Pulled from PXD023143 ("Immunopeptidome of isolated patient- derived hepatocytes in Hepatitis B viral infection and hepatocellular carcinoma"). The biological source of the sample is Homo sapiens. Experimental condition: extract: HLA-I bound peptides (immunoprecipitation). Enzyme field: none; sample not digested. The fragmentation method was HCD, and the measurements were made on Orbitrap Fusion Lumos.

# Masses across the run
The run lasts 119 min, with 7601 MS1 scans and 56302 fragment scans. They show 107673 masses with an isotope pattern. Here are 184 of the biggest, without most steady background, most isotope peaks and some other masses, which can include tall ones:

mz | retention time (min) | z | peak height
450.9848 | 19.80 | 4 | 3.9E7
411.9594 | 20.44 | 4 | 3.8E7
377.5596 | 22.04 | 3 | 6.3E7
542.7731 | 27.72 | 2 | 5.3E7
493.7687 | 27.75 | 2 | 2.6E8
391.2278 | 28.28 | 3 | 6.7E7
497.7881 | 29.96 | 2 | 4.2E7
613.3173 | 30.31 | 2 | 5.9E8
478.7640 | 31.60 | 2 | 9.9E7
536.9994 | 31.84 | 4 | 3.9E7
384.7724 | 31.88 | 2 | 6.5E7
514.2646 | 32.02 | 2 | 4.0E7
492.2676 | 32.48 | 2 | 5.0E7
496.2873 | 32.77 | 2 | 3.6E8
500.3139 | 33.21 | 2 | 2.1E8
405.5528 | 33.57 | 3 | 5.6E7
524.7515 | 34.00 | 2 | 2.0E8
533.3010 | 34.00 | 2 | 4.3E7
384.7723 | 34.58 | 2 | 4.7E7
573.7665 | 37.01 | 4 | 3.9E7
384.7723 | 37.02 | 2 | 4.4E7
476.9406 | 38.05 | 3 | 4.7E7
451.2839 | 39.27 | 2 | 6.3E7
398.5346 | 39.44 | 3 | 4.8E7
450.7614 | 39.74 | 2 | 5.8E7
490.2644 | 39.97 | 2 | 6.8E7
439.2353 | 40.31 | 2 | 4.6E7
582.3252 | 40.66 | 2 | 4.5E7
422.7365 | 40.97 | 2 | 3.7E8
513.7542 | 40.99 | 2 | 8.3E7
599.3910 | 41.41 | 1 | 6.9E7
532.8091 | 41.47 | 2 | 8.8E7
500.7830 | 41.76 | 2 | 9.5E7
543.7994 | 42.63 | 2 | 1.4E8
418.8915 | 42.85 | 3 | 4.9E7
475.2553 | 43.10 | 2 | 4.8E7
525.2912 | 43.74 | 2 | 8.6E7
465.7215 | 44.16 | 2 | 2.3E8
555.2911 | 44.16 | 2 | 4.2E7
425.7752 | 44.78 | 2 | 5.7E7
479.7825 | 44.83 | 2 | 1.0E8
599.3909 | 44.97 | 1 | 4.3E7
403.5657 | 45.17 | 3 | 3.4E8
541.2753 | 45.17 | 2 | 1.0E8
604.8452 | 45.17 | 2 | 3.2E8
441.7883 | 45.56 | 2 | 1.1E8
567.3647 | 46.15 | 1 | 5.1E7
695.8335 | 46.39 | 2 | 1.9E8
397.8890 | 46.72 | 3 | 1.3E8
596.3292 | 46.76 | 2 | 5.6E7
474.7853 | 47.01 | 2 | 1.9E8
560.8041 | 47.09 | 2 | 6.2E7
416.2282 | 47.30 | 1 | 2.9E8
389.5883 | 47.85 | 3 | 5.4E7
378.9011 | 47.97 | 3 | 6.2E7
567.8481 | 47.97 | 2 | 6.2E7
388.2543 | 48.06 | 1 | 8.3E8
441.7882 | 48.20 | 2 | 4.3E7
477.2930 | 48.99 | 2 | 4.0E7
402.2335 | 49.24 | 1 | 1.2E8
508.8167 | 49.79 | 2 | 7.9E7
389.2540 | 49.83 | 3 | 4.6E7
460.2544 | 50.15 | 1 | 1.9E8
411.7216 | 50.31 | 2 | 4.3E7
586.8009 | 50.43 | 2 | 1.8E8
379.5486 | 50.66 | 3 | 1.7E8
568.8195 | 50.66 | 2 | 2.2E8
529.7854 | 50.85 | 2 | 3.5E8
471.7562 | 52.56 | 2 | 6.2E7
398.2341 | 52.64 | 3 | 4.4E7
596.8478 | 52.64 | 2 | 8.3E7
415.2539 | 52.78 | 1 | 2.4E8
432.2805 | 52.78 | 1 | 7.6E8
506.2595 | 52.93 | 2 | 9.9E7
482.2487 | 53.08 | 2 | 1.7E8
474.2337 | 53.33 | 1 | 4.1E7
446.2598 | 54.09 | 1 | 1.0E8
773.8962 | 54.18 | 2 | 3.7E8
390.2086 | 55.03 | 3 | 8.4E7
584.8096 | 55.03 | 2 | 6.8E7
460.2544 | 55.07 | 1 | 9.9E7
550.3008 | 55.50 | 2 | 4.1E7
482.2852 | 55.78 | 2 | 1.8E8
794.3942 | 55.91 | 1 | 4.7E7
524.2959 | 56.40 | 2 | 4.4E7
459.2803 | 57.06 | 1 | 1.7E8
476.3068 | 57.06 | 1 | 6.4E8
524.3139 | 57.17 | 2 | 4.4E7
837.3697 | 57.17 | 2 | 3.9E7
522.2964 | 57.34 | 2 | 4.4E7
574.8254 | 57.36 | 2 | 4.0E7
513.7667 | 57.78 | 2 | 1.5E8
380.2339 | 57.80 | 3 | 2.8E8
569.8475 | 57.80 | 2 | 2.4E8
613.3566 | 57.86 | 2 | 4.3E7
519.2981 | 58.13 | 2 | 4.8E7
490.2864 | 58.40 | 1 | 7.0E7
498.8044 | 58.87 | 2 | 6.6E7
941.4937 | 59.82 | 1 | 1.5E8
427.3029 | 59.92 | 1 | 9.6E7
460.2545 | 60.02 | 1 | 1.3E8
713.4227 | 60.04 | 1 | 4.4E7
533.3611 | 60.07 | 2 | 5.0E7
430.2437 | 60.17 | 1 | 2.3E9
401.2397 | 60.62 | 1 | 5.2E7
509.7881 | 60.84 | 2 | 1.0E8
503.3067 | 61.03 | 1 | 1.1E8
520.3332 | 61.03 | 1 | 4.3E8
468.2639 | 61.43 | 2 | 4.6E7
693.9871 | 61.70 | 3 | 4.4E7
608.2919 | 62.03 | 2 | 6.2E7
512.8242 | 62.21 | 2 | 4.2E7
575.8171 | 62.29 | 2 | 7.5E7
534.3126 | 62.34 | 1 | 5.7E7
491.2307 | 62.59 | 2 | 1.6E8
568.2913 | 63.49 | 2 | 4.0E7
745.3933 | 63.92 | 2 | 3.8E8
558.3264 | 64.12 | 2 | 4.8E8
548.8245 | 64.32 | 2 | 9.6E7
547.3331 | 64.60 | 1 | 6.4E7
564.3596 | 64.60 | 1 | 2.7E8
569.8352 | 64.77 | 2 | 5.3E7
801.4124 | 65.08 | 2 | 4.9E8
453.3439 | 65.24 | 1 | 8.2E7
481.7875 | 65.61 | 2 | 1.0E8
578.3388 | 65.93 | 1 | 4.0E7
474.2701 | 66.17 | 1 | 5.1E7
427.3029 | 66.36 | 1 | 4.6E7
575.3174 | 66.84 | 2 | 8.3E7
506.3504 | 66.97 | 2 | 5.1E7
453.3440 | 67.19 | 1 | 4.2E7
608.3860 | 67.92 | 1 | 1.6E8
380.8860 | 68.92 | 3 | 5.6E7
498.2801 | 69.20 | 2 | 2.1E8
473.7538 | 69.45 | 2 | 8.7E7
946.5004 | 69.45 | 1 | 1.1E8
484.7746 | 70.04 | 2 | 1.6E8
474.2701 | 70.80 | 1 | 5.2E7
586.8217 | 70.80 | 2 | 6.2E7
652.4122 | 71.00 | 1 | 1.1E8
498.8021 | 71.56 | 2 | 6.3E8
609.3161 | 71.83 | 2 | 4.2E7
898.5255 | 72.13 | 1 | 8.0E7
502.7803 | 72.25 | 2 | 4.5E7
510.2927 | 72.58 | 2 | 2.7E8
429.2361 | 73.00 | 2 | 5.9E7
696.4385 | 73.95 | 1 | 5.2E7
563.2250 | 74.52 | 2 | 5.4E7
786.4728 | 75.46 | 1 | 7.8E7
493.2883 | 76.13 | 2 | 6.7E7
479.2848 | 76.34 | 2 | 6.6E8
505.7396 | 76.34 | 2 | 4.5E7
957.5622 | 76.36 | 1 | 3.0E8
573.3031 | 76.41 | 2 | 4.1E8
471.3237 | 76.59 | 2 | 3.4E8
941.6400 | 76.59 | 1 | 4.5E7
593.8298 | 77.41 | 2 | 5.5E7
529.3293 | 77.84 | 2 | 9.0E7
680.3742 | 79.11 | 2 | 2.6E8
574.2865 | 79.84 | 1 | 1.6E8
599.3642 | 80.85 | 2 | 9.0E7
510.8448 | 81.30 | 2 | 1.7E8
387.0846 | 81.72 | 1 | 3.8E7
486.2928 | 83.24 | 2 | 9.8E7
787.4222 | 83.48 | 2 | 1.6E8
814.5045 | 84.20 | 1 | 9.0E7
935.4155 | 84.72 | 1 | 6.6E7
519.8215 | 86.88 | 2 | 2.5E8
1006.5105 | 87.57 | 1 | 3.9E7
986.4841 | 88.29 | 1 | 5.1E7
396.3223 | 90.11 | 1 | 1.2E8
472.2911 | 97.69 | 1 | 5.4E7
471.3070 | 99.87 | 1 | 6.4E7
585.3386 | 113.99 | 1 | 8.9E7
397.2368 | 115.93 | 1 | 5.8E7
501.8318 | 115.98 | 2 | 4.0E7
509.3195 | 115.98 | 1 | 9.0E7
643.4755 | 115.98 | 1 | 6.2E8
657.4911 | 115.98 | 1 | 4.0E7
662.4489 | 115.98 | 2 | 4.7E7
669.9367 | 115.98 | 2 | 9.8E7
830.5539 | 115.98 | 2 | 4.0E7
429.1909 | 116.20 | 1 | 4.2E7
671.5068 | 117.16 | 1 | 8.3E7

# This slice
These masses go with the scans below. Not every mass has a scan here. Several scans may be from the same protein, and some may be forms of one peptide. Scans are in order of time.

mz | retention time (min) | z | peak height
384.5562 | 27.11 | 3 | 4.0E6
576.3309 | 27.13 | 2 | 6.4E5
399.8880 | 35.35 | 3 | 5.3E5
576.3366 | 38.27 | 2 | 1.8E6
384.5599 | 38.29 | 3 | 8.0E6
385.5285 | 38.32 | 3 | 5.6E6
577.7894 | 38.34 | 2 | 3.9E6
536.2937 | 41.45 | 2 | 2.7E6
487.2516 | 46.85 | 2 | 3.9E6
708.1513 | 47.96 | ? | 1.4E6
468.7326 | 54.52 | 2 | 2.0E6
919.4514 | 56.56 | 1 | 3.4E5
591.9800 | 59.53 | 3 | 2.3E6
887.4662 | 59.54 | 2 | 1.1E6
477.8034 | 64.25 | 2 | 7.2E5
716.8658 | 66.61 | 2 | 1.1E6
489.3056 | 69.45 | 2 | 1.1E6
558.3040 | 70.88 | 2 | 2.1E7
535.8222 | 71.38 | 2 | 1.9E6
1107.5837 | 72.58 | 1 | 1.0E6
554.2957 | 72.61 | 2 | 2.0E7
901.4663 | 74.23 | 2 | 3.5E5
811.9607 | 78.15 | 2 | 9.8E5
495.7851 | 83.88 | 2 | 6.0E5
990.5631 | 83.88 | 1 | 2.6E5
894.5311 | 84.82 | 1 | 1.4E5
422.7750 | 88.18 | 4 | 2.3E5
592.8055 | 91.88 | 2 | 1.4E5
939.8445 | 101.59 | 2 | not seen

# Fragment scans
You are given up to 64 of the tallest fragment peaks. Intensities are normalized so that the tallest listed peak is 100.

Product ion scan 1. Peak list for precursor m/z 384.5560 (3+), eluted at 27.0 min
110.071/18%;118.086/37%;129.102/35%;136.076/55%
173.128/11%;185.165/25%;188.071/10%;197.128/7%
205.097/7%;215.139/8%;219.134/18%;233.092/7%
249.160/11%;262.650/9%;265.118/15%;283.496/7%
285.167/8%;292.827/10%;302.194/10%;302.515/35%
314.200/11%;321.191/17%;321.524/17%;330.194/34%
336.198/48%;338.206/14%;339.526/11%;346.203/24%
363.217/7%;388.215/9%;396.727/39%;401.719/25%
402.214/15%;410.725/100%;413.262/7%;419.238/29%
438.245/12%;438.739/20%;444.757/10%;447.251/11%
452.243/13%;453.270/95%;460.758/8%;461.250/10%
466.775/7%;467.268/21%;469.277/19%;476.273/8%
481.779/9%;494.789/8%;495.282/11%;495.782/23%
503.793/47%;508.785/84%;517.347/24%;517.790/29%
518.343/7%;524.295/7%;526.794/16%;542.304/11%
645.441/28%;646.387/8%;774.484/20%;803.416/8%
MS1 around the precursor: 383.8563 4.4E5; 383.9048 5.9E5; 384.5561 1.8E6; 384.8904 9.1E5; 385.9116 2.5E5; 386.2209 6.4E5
Top candidate: YRRSKEITV
Confidence in the match: 0.99
Not ruled out: none found
Peak labels: 118.086 y1, 136.076 immonium Y, 219.134 y2, 346.203 b5²⁺, 401.719 b6-H2O²⁺, 402.214 b6-NH3²⁺, 410.725 b6²⁺, 467.268 b7²⁺, 476.273 b3, 508.785 b8-H2O²⁺, 517.790 b8²⁺, 803.416 b6-NH3

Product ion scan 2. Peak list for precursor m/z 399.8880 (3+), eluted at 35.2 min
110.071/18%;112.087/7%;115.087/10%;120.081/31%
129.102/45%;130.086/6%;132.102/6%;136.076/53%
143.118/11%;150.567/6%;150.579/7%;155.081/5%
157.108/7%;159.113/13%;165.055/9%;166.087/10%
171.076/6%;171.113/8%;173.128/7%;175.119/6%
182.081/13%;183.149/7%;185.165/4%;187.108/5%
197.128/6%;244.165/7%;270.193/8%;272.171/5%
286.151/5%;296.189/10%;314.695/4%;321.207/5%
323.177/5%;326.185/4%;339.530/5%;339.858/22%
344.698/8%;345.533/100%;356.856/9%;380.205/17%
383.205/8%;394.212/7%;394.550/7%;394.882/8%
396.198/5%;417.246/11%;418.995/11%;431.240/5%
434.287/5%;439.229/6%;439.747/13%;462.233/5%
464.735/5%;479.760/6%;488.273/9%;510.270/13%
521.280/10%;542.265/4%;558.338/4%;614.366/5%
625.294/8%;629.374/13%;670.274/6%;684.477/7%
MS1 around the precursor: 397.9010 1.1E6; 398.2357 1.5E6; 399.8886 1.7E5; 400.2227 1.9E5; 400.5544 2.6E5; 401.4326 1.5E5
Top candidate: RLFRDATRY
Confidence in the match: 0.99
Not ruled out: none found
Peak labels: 112.087 immonium R-NH3, 120.081 immonium F, 136.076 immonium Y, 182.081 y1, 270.193 b2, 344.698 b5²⁺, 394.212 p-NH3³⁺, 394.550 p-NH3³⁺ 13C, 394.882 p-NH3³⁺ 13C2, 439.229 y3, 464.735 y7²⁺, 510.270 y4, 521.280 y8²⁺, 625.294 y5

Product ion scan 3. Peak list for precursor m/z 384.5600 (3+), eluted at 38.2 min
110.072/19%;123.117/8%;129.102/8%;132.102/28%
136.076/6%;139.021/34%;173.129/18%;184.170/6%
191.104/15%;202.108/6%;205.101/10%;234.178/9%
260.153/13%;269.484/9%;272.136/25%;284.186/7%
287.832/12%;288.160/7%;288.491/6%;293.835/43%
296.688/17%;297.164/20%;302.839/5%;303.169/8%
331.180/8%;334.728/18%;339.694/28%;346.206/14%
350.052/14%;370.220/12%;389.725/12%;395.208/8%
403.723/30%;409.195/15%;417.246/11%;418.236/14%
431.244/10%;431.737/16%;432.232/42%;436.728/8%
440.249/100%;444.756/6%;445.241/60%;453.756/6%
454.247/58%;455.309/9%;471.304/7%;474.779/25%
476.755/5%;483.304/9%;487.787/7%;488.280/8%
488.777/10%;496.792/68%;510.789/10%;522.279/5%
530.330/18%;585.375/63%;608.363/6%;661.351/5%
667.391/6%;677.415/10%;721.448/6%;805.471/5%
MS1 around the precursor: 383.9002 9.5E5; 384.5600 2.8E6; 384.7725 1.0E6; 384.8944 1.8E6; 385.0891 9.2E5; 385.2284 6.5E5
Top candidate: RDHLRQTLL
Confidence in the match: 0.99
Not ruled out: none found
Peak labels: 110.072 immonium H, 132.102 y1, 205.101 b3²⁺, 272.136 b2, 331.180 b5-NH3²⁺, 339.694 b5²⁺, 395.208 b6-NH3²⁺, 403.723 b6²⁺, 409.195 b3, 445.241 b7-H2O²⁺, 454.247 b7²⁺, 510.789 b8²⁺, 522.279 b4, 661.351 b5-NH3

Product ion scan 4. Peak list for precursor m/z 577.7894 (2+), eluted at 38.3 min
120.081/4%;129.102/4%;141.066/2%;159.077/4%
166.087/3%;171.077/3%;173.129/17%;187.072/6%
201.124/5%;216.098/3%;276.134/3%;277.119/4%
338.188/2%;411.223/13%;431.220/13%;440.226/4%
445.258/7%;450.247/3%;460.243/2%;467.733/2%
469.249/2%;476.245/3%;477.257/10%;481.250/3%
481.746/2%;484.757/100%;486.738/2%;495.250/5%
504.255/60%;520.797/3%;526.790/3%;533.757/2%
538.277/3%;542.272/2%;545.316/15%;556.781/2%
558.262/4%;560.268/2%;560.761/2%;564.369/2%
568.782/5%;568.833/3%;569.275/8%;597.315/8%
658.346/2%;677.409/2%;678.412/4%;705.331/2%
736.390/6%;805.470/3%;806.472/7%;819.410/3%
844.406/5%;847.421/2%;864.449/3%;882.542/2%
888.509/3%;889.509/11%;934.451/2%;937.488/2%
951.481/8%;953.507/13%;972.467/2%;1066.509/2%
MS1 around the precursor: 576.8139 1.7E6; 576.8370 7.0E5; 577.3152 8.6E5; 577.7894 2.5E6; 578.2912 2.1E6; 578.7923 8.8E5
Top candidate: ADSQRFRQF
Confidence in the match: 0.99
Not ruled out: none found
Peak labels: 120.081 immonium F, 159.077 a2, 166.087 y1, 187.072 b2, 216.098 int. SQ, 276.134 y2-H2O, 277.119 y2-NH3, 431.220 b7²⁺, 450.247 y3, 476.245 y7-NH3²⁺, 484.757 y7²⁺, 486.738 b8-NH3²⁺, 495.250 b8²⁺, 533.757 y8-NH3²⁺, 542.272 y8²⁺, 558.262 b5, 568.782 p-H2O²⁺, 569.275 p-NH3²⁺, 597.315 y4, 705.331 b6, 736.390 y5-NH3, 844.406 b7-NH3, 864.449 y6-NH3, 951.481 y7-NH3, 972.467 b8-NH3, 1066.509 y8-NH3

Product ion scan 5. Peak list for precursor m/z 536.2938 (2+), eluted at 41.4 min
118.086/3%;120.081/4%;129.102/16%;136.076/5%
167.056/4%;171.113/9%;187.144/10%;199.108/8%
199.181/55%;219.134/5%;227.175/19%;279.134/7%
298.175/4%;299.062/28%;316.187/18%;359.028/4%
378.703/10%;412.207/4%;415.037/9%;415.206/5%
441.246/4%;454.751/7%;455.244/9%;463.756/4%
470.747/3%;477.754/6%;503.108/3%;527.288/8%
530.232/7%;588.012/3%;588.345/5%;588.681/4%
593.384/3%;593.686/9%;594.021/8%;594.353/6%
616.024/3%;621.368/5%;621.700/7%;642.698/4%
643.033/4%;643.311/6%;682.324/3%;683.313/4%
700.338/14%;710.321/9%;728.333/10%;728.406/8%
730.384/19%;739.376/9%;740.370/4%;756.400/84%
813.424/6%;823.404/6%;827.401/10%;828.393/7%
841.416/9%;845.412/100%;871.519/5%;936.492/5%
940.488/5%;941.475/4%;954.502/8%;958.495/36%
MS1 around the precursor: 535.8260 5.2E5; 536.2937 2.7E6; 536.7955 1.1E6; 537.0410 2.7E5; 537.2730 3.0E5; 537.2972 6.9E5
Top candidate: ILDSRGNPTV
Confidence in the match: 0.99
Not ruled out: none found
Peak labels: 118.086 y1, 171.113 int. PT-CO, 199.108 int. PT, 199.181 a2, 219.134 y2, 227.175 b2, 298.175 y3-H2O, 316.187 y3, 378.703 b7²⁺, 415.206 int. SRGN, 470.747 y9-H2O²⁺, 477.754 b9²⁺, 527.288 p-H2O²⁺, 728.406 a7, 730.384 y7, 739.376 b7-NH3, 756.400 b7, 827.401 y8-H2O, 845.412 y8, 936.492 b9-H2O, 940.488 y9-H2O, 941.475 y9-NH3, 954.502 b9, 958.495 y9

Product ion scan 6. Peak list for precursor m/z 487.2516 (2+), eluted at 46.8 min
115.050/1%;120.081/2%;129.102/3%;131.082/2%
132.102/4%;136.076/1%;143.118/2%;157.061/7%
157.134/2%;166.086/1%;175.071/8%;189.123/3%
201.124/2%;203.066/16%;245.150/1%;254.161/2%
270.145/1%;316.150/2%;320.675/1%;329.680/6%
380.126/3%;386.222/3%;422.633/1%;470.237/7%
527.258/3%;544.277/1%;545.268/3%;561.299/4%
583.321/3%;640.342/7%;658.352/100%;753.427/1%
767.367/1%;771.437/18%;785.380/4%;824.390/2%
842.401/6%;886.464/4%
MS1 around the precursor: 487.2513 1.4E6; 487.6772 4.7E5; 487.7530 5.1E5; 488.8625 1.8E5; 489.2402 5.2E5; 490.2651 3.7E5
Top candidate: SDLPRTDGL
Confidence in the match: 0.99
Not ruled out: none found
Peak labels: 132.102 y1, 175.071 a2, 189.123 y2, 203.066 b2, 254.161 int. PR, 316.150 b3, 320.675 y6-H2O²⁺, 329.680 y6²⁺, 386.222 y7²⁺, 470.237 int. PRTD, 527.258 int. PRTDG, 544.277 y5-NH3, 561.299 y5, 640.342 y6-H2O, 658.352 y6, 753.427 y7-H2O, 767.367 b7-H2O, 771.437 y7, 785.380 b7, 824.390 b8-H2O, 842.401 b8, 886.464 y8

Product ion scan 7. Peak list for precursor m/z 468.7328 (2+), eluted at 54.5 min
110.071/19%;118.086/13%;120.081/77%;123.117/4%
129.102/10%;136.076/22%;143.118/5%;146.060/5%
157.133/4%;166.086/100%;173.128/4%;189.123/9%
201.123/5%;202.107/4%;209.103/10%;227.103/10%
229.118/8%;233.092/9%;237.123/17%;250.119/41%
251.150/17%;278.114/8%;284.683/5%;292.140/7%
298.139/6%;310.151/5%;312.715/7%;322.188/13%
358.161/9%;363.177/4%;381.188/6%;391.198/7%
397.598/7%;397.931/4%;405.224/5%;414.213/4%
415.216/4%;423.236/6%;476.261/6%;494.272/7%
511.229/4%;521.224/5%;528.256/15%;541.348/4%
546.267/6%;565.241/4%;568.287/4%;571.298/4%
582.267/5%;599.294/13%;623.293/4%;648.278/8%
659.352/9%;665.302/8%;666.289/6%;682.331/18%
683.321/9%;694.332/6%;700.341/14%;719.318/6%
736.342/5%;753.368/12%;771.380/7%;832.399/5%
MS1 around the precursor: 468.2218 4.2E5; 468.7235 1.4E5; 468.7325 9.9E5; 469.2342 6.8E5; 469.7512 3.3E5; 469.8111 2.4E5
Top candidate: NYLHATAF
Confidence in the match: 0.99
Not ruled out: none found
Peak labels: 110.071 immonium H, 120.081 immonium F, 136.076 immonium Y, 166.086 y1, 209.103 int. HA, 237.123 y2, 250.119 a2, 251.150 int. LH, 278.114 b2, 292.140 int. HAT-H2O, 310.151 int. HAT, 322.188 int. LHA, 381.188 int. HATA, 391.198 b3, 414.213 int. YLH, 423.236 int. LHAT, 511.229 b4-NH3, 528.256 b4, 546.267 y5, 571.298 a5, 582.267 b5-NH3, 599.294 b5, 659.352 y6, 682.331 b6-H2O, 683.321 b6-NH3, 700.341 b6, 753.368 b7-H2O, 771.380 b7

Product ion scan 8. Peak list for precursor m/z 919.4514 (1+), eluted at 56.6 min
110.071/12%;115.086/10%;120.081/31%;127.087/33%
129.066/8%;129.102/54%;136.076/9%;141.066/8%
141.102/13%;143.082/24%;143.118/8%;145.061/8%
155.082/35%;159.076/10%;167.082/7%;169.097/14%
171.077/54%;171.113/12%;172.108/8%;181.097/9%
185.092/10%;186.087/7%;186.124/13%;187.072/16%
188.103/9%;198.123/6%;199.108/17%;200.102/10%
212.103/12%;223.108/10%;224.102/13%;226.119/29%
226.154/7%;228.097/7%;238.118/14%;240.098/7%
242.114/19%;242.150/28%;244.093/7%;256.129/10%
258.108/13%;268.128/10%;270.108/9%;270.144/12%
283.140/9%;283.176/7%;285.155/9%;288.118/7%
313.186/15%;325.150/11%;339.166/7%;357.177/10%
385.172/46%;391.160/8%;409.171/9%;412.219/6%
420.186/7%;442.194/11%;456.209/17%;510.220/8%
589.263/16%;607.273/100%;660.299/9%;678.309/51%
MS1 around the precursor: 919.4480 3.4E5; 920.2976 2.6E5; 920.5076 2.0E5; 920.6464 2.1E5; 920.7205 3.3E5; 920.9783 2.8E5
Top candidate: IQAPTGEGF
Confidence in the match: 0.90
Not ruled out: none found
Peak labels: 120.081 immonium F, 223.108 y2, 238.118 int. PTG-H2O, 242.150 b2, 244.093 int. GEG, 256.129 int. PTG, 270.108 int. TGE-H2O, 270.144 int. APT, 288.118 int. TGE, 313.186 b3, 385.172 int. PTGE, 391.160 y4-H2O, 409.171 y4, 442.194 int. PTGEG, 510.220 y5, 589.263 y6-H2O, 607.273 y6, 660.299 y7-H2O, 678.309 y7

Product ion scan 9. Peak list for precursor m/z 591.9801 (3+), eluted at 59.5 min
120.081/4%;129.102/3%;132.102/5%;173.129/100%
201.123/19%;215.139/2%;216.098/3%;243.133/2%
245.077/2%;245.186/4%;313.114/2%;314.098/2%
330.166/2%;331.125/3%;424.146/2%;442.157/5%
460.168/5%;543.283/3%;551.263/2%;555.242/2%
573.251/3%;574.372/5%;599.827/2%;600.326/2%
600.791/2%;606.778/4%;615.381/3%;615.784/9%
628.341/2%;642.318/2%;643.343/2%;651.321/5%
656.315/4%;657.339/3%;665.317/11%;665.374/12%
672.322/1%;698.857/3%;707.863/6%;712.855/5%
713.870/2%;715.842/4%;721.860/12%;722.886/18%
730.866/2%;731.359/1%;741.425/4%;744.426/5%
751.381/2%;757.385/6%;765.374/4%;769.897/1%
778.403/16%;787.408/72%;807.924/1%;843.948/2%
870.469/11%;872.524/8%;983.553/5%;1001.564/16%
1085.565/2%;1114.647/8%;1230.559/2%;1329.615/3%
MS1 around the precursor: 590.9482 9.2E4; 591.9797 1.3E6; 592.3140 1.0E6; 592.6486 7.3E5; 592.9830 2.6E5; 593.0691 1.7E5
Top candidate: SLEDSQIEKERDVIL
Confidence in the match: 0.98
Not ruled out: none found
Peak labels: 132.102 y1, 173.129 a2, 201.123 b2, 215.139 int. LE-CO, 216.098 int. SQ, 243.133 int. LE, 245.077 int. ED, 245.186 y2, 313.114 int. DSQ-H2O, 330.166 b3, 331.125 int. DSQ, 460.168 int. EDSQ, 615.381 y5, 665.374 y11²⁺, 715.842 b12²⁺, 722.886 y12²⁺, 744.426 y6, 765.374 b13²⁺, 778.403 y13-H2O²⁺, 787.408 y13²⁺, 843.948 y14²⁺, 872.524 y7, 983.553 y8-H2O, 1001.564 y8, 1114.647 y9

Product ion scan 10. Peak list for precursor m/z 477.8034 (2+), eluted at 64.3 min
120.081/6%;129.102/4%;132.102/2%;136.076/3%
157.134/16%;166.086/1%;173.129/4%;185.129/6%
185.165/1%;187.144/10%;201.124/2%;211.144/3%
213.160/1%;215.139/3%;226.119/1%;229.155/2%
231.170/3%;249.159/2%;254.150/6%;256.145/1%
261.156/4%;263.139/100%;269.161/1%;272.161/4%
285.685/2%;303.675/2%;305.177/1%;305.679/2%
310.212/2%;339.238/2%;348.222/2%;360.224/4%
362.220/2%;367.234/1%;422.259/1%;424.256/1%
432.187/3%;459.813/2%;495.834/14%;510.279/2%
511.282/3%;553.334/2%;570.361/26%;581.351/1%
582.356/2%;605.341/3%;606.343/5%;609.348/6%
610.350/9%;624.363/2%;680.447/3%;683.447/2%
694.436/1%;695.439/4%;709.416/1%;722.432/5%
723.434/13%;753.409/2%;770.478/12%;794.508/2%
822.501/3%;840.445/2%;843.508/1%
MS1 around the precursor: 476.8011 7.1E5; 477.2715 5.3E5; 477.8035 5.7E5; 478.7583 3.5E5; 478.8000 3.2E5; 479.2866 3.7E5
Top candidate: ALSIPLVNK
Confidence in the match: 0.99
Not ruled out: none found
Peak labels: 129.102 y1-H2O, 157.134 a2, 185.129 b2, 254.150 b3-H2O, 261.156 y2, 272.161 b3, 285.685 y5²⁺, 310.212 int. PLV, 360.224 y3, 367.234 b4-H2O, 424.256 int. PLVN, 553.334 y5-NH3, 570.361 y5, 683.447 y6, 770.478 y7

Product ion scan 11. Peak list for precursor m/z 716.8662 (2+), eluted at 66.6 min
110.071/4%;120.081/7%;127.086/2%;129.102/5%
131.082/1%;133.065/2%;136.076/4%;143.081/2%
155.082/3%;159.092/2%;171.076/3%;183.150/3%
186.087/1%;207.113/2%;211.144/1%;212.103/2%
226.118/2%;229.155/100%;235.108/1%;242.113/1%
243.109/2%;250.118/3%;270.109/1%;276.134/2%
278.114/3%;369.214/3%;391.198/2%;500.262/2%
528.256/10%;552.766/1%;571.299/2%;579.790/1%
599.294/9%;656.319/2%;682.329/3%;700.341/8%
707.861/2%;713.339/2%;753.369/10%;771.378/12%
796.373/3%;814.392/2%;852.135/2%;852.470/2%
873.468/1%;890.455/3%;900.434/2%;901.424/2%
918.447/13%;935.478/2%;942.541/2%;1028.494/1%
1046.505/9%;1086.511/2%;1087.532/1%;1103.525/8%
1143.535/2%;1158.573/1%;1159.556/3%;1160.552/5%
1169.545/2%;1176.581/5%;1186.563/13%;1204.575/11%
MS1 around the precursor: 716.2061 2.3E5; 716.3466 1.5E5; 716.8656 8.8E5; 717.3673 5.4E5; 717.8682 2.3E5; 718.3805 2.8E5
Relative to scan 7, the neutral mass is about 496.27 Da heavier. Recurring here: that scan's b2, b3, b4, b5, b6 and b7.
Top candidate: NYLHATAFQGTPL
Confidence in the match: 0.99
Not ruled out: none found
Peak labels: 110.071 immonium H, 120.081 immonium F, 136.076 immonium Y, 186.087 int. QG, 211.144 y2-H2O, 229.155 y2, 250.118 a2, 276.134 int. FQ, 278.114 b2, 369.214 y4-H2O, 391.198 b3, 500.262 a4, 528.256 b4, 571.299 a5, 599.294 b5, 682.329 b6-H2O, 700.341 b6, 707.861 p-H2O²⁺, 753.369 b7-H2O, 771.378 b7, 890.455 a8, 900.434 b8-H2O, 901.424 b8-NH3, 918.447 b8, 1028.494 b9-H2O, 1046.505 b9, 1103.525 b10, 1176.581 a11, 1186.563 b11-H2O, 1204.575 b11

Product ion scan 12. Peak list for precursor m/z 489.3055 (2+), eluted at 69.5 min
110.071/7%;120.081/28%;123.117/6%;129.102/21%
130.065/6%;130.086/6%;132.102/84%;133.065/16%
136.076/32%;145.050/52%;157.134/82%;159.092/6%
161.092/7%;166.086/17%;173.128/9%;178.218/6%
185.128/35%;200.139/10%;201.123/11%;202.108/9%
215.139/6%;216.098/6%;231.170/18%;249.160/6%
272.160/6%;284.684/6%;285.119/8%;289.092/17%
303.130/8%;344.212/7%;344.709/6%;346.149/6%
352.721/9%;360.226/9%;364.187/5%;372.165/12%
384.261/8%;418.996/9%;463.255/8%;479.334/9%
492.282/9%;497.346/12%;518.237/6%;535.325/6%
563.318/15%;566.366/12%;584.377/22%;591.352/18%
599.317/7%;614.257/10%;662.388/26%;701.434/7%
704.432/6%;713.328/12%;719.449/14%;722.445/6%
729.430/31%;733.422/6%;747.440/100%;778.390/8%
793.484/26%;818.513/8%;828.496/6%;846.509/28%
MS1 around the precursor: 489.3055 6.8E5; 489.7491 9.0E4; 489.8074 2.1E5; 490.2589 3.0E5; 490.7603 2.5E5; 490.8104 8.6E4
Top candidate: ALAKLSYVL
Confidence in the match: 0.99
Not ruled out: none found
Peak labels: 132.102 y1, 136.076 immonium Y, 157.134 a2, 173.128 int. LS-CO, 185.128 b2, 200.139 int. AK, 201.123 int. LS, 231.170 y2, 352.721 y6-H2O²⁺, 364.187 int. LSY, 384.261 b4, 463.255 y4-H2O, 479.334 b5-H2O, 492.282 int. KLSY, 497.346 b5, 566.366 b6-H2O, 584.377 b6, 704.432 y6-H2O, 719.449 a7, 722.445 y6, 729.430 b7-H2O, 747.440 b7, 793.484 y7, 818.513 a8, 828.496 b8-H2O, 846.509 b8

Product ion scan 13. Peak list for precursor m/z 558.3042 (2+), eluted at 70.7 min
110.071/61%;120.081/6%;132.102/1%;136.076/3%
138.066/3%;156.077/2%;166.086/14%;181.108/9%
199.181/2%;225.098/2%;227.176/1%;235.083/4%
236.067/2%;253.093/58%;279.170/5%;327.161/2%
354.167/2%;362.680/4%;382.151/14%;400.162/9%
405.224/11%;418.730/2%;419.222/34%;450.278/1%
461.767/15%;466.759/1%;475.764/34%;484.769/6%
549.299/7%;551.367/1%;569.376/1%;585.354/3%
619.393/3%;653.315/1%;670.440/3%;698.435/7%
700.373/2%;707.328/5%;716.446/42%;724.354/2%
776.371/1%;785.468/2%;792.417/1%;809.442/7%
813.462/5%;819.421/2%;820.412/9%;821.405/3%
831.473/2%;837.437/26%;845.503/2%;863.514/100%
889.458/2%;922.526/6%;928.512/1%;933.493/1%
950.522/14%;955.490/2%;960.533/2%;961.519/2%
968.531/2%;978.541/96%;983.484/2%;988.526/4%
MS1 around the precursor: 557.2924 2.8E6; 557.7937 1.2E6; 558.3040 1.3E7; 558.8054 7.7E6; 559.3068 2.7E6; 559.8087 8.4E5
Top candidate: HDFPRALIF
Confidence in the match: 0.99
Not ruled out: none found
Peak labels: 110.071 immonium H, 120.081 immonium F, 166.086 y1, 199.181 int. LI-CO, 225.098 a2, 227.176 int. LI, 235.083 b2-H2O, 253.093 b2, 279.170 y2, 327.161 b5²⁺, 354.167 b6-NH3²⁺, 362.680 b6²⁺, 382.151 b3-H2O, 400.162 b3, 419.222 b7²⁺, 466.759 b8-H2O²⁺, 475.764 b8²⁺, 549.299 p-H2O²⁺, 551.367 int. PRALI, 619.393 y5, 653.315 b5, 707.328 b6-NH3, 716.446 y6, 724.354 b6, 809.442 a7, 819.421 b7-H2O, 820.412 b7-NH3, 837.437 b7, 863.514 y7, 922.526 a8, 933.493 b8-NH3, 950.522 b8, 960.533 y8-H2O, 961.519 y8-NH3, 978.541 y8

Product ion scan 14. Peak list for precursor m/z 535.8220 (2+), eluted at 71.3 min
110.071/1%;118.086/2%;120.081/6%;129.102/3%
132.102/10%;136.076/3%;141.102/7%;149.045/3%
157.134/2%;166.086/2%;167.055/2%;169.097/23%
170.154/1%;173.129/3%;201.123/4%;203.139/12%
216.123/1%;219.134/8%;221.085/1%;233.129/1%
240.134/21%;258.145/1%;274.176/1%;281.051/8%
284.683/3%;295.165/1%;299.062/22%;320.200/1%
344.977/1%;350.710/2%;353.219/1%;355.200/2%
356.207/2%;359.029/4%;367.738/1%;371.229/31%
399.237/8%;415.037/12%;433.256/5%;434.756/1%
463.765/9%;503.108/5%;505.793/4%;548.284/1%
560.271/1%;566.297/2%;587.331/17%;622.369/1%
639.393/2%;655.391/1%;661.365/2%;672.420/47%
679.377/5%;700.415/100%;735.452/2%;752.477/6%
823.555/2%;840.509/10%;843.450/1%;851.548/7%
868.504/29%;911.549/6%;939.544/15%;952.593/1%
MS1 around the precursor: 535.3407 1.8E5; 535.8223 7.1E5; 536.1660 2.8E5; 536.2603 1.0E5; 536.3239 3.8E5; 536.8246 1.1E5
Top candidate: RLYPGIPAAL
Confidence in the match: 0.99
Not ruled out: none found
Peak labels: 132.102 y1, 136.076 immonium Y, 141.102 int. PA-CO, 169.097 int. PA, 203.139 y2, 240.134 int. PAA, 274.176 y3, 350.710 b6²⁺, 353.219 y4-H2O, 371.229 y4, 399.237 b7²⁺, 433.256 b3, 434.756 b8²⁺, 587.331 b5, 672.420 a6, 700.415 b6, 840.509 a8, 868.504 b8, 911.549 a9, 939.544 b9

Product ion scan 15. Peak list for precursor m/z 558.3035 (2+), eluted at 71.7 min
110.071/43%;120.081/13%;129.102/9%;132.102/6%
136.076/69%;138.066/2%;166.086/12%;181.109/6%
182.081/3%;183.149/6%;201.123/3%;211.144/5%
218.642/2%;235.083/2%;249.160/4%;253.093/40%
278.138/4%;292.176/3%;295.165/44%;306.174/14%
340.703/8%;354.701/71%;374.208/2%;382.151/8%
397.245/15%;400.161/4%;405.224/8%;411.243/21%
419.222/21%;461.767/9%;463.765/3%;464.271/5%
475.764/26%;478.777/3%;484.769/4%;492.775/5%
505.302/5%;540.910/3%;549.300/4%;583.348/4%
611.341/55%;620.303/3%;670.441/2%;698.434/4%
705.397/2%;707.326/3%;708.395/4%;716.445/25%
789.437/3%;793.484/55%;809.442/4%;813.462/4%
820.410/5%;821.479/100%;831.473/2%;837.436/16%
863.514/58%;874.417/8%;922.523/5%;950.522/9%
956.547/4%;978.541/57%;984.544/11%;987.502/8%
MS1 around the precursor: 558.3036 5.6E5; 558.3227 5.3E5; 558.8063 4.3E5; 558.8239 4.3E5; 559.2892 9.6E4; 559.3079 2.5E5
Same precursor as scan 13. Recurring here: that scan's b7, b7²⁺, b8, b8²⁺, y1, y6, y7 and y8.
Top candidate: HDFPRALIF
Confidence in the match: 0.99
Not ruled out: none found
Peak labels: 110.071 immonium H, 120.081 immonium F, 166.086 y1, 235.083 b2-H2O, 253.093 b2, 382.151 b3-H2O, 400.161 b3, 419.222 b7²⁺, 475.764 b8²⁺, 549.300 p-H2O²⁺, 707.326 b6-NH3, 716.445 y6, 809.442 a7, 820.410 b7-NH3, 837.436 b7, 863.514 y7, 922.523 a8, 950.522 b8, 978.541 y8
Likely interfering peptide: HRAVFPIYL/2 at m/z 558.32, with 132.102 y1, 295.165 y2, 464.271 b4, 505.302 y4, 611.341 b5, 708.395 b6, 821.479 b7, 984.544 b8

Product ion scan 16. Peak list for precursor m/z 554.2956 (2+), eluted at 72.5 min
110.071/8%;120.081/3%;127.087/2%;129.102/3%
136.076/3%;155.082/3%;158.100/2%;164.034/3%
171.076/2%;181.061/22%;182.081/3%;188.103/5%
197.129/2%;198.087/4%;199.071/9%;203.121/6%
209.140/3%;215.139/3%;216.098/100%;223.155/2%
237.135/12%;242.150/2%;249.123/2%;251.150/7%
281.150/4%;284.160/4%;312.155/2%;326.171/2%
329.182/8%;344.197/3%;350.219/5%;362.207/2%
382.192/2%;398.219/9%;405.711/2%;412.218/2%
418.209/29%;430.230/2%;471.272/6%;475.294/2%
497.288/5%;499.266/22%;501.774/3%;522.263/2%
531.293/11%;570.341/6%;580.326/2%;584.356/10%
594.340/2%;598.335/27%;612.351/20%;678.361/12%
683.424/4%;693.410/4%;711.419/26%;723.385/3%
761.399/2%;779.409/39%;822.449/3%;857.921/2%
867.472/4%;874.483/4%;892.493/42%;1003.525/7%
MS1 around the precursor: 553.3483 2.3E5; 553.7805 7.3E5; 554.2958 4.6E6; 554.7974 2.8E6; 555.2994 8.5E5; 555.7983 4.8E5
Top candidate: SQITFLHVY
Confidence in the match: 0.99
Not ruled out: none found
Peak labels: 110.071 immonium H, 120.081 immonium F, 136.076 immonium Y, 182.081 y1, 188.103 a2, 197.129 int. IT-H2O, 198.087 b2-H2O, 199.071 b2-NH3, 209.140 int. HV-CO, 215.139 int. IT, 216.098 b2, 223.155 int. LH-CO, 237.135 int. HV, 242.150 int. QI, 249.123 int. TF, 251.150 int. LH, 281.150 y2, 312.155 b3-NH3, 329.182 b3, 344.197 int. ITF-H2O, 350.219 int. LHV, 362.207 int. ITF, 398.219 int. FLH, 405.711 b7-NH3²⁺, 412.218 b4-H2O, 418.209 y3, 430.230 b4, 475.294 int. ITFL, 497.288 int. FLHV, 499.266 int. TFLH, 501.774 y8-H2O²⁺, 531.293 y4, 678.361 y5, 761.399 y6-H2O, 779.409 y6, 874.483 y7-H2O, 892.493 y7, 1003.525 y8-NH3

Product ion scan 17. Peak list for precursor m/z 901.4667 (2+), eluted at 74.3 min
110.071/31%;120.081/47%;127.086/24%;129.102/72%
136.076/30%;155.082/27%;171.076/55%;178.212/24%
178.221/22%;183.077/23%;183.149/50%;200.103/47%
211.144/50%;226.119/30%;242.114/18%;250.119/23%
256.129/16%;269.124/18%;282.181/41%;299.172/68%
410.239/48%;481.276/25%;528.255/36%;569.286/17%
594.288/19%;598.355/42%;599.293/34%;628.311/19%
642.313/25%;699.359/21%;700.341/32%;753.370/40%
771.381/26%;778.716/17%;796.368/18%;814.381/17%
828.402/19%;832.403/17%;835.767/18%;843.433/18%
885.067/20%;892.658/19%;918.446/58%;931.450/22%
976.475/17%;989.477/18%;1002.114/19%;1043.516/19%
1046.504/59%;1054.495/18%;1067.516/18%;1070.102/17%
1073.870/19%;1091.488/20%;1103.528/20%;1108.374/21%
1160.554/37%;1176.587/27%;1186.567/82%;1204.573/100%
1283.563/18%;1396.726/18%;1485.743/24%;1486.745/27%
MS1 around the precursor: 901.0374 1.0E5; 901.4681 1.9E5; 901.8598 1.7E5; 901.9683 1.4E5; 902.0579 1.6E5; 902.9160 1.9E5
Relative to scan 11, this peptide measures about 369.20 Da heavier. Recurring here: that scan's b4, b5, b6, b7, b8, b9, b10 and b11. Moved by the same mass: scan 11's y2 to 598.355 (y6 here).
Top candidate: NYLHATAFQGTPLAQAV
Confidence in the match: 0.99
Not ruled out: none found
Peak labels: 110.071 immonium H, 120.081 immonium F, 136.076 immonium Y, 250.119 a2, 256.129 int. GTP, 282.181 int. PLA, 299.172 y3-H2O, 410.239 int. PLAQ, 481.276 int. PLAQA, 528.255 b4, 598.355 y6, 599.293 b5, 642.313 b12-H2O²⁺, 700.341 b6, 753.370 b7-H2O, 771.381 b7, 918.446 b8, 1046.504 b9, 1103.528 b10, 1186.567 b11-H2O, 1204.573 b11, 1485.743 b14, 1486.745 b14 13C

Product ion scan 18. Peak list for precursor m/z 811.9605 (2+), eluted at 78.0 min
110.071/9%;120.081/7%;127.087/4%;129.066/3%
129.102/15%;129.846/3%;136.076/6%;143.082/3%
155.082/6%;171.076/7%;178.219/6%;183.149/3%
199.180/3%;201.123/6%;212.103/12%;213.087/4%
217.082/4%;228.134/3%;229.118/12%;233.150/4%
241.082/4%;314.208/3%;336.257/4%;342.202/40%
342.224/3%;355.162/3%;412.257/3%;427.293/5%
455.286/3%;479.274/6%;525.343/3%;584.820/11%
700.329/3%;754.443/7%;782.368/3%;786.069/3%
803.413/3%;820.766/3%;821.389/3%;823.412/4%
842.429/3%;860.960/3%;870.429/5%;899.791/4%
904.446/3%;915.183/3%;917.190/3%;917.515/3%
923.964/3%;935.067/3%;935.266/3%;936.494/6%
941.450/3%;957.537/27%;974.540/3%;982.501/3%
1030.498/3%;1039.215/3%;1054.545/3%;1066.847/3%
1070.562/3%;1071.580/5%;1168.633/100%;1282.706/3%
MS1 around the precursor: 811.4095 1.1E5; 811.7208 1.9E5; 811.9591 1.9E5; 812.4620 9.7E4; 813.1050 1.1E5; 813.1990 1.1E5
Top candidate: no reliable match

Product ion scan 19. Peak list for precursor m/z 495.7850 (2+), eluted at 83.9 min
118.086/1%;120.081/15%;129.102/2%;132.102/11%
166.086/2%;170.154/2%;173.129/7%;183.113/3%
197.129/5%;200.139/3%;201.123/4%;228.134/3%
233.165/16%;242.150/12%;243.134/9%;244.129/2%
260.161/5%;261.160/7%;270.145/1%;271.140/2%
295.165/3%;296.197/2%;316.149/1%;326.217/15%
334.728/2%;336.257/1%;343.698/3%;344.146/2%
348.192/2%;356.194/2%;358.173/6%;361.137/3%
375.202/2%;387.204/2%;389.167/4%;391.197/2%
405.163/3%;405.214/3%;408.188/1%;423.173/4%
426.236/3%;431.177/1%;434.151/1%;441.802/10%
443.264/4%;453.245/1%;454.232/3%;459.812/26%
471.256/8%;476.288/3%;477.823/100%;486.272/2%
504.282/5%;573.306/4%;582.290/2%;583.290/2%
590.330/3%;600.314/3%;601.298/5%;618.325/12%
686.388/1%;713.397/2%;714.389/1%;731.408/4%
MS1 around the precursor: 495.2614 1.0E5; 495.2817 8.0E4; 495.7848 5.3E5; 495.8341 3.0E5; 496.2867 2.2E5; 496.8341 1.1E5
Top candidate: FLSGVNIQI
Confidence in the match: 0.99
Not ruled out: none found
Peak labels: 120.081 immonium F, 132.102 y1, 233.165 a2, 242.150 y2-H2O, 243.134 y2-NH3, 244.129 int. SGV, 260.161 y2, 261.160 b2, 271.140 int. GVN, 348.192 b3, 356.194 int. NIQ, 358.173 int. SGVN, 387.204 b4-H2O, 405.214 b4, 476.288 a5, 486.272 b5-H2O, 504.282 b5, 590.330 a6, 600.314 b6-H2O, 601.298 b6-NH3, 618.325 b6, 713.397 b7-H2O, 714.389 b7-NH3, 731.408 b7

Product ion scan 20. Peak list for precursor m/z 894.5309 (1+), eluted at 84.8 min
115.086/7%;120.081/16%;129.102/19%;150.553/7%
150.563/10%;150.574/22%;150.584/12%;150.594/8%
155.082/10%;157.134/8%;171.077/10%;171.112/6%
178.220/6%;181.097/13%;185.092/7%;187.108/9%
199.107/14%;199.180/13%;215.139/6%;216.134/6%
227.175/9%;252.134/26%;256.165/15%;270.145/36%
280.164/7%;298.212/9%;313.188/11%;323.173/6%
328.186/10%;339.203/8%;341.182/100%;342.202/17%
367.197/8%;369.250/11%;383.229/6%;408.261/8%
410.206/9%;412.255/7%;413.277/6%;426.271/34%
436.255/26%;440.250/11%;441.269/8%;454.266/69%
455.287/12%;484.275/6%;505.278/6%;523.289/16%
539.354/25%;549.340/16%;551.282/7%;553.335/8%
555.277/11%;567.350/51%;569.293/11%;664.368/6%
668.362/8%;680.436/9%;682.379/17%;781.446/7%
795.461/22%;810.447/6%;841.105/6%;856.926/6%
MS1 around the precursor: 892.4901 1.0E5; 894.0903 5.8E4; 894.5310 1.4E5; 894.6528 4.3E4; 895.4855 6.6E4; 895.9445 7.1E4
Top candidate: LVEVPAAPV
Confidence in the match: 0.90
Not ruled out: none found
Peak labels: 215.139 y2, 339.203 y4-H2O, 342.202 b3, 413.277 a4, 441.269 b4, 454.266 y5, 553.335 y6, 664.368 y7-H2O, 682.379 y7, 781.446 y8

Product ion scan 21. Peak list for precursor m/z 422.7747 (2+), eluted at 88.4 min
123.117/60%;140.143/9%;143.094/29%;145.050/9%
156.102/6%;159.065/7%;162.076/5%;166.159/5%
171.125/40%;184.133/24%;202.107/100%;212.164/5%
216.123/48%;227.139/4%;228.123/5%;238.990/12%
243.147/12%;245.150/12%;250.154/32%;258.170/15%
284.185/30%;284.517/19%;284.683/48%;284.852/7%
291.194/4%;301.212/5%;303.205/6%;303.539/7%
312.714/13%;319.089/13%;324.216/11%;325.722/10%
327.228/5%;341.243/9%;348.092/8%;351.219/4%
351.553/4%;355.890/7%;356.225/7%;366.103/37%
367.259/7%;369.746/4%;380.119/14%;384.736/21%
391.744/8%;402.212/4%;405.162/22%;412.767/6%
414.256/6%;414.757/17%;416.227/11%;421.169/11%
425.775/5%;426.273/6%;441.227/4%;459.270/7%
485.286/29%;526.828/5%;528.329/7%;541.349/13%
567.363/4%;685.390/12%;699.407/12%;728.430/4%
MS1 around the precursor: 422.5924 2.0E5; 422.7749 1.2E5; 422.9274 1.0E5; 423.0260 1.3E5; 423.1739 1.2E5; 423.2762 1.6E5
Top candidate: no confident match

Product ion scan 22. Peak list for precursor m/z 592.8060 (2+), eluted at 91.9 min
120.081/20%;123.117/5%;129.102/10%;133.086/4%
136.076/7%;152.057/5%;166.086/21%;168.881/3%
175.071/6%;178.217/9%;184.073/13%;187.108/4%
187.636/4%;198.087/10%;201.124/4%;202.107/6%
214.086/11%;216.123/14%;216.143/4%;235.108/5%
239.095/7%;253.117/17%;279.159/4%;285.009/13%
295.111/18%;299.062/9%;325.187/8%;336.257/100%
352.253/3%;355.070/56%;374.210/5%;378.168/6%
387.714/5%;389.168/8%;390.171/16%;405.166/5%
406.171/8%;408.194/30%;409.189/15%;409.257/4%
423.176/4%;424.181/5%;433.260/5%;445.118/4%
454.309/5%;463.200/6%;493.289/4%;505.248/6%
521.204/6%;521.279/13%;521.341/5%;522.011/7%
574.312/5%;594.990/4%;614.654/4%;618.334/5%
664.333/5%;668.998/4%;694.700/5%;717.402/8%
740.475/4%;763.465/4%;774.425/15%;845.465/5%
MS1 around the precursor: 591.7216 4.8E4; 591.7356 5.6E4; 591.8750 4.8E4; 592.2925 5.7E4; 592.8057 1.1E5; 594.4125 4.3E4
Top candidate: FM(ox)ILPVGASSF
Confidence in the match: 0.99
Not ruled out: none found
Peak labels: 120.081 immonium F, 166.086 y1, 235.108 y2-H2O, 253.117 y2, 295.111 b2, 325.187 int. PVGA, 374.210 int. M(ox)IL, 408.194 b3, 493.289 a4, 521.279 b4, 618.334 b5, 664.333 y7, 717.402 b6, 774.425 b7, 845.465 b8

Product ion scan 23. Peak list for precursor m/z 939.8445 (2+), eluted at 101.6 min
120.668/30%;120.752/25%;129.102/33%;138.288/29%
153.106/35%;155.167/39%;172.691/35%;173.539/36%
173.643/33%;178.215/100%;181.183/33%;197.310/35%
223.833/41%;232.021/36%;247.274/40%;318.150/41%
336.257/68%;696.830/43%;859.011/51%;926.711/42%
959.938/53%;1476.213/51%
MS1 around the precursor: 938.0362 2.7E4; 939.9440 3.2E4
Top candidate: unknown

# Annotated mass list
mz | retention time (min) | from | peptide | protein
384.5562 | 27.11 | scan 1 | YRRSKEITV | DDX5
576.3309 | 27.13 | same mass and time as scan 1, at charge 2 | YRRSKEITV | DDX5
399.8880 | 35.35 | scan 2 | RLFRDATRY | TIMM50
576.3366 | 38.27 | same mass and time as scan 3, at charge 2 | RDHLRQTLL | CUL3
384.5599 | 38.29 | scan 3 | RDHLRQTLL | CUL3
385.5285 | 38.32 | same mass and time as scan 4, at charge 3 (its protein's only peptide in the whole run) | ADSQRFRQF | SMC6 (rests on one peptide)
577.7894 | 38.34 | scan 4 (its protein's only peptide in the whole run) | ADSQRFRQF | SMC6 (rests on one peptide)
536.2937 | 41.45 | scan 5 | ILDSRGNPTV | ENO3 (or a close relative)
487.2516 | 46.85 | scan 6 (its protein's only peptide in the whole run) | SDLPRTDGL | ANKRD11 (rests on one peptide)
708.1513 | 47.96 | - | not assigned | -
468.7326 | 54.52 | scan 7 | NYLHATAF | UQCRC1
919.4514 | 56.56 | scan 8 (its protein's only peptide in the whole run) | IQAPTGEGF | LMNTD2 (rests on one peptide)
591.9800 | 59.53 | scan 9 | SLEDSQIEKERDVIL | UQCRC1
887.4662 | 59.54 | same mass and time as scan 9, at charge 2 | SLEDSQIEKERDVIL | UQCRC1
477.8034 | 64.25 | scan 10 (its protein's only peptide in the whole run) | ALSIPLVNK | B3GLCT (rests on one peptide)
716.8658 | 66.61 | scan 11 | NYLHATAFQGTPL | UQCRC1
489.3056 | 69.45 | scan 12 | ALAKLSYVL | ASPG
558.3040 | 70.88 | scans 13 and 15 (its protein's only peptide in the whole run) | HDFPRALIF | N4BP2L1 (rests on one peptide)
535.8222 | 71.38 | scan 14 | RLYPGIPAAL | ASPG
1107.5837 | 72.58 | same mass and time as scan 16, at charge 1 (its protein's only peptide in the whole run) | SQITFLHVY | ELOVL2 (rests on one peptide)
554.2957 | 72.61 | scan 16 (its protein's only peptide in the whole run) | SQITFLHVY | ELOVL2 (rests on one peptide)
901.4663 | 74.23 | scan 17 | NYLHATAFQGTPLAQAV | UQCRC1
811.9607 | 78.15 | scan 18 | not assigned | -
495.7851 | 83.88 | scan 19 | FLSGVNIQI | ENO3
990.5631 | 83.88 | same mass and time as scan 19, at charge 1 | FLSGVNIQI | ENO3
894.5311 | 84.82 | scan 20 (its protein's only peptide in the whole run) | LVEVPAAPV | RIOX1 (rests on one peptide)
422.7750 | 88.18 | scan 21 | not assigned | -
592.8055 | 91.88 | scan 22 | FM(ox)ILPVGASSF | ENO3
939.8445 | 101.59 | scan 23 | not assigned | -

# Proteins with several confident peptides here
- Scans 5, 19 and 22: 3 peptides of Beta-enolase (ENO3, P13929). These scans cover residues 11-20, 168-178 and 307-315 of its 434 residues. 1 of the peptides could also come from a close relative.
- Scans 7, 9, 11 and 17: 4 peptides of Cytochrome b-c1 complex subunit 1, mitochondrial (UQCRC1, P31930). These scans cover residues 155-169 and 185-201 of its 480 residues.
- Scans 12 and 14: 2 peptides of 60 kDa lysophospholipase (ASPG, Q86U10). These scans cover residues 242-251 and 330-338 of its 573 residues.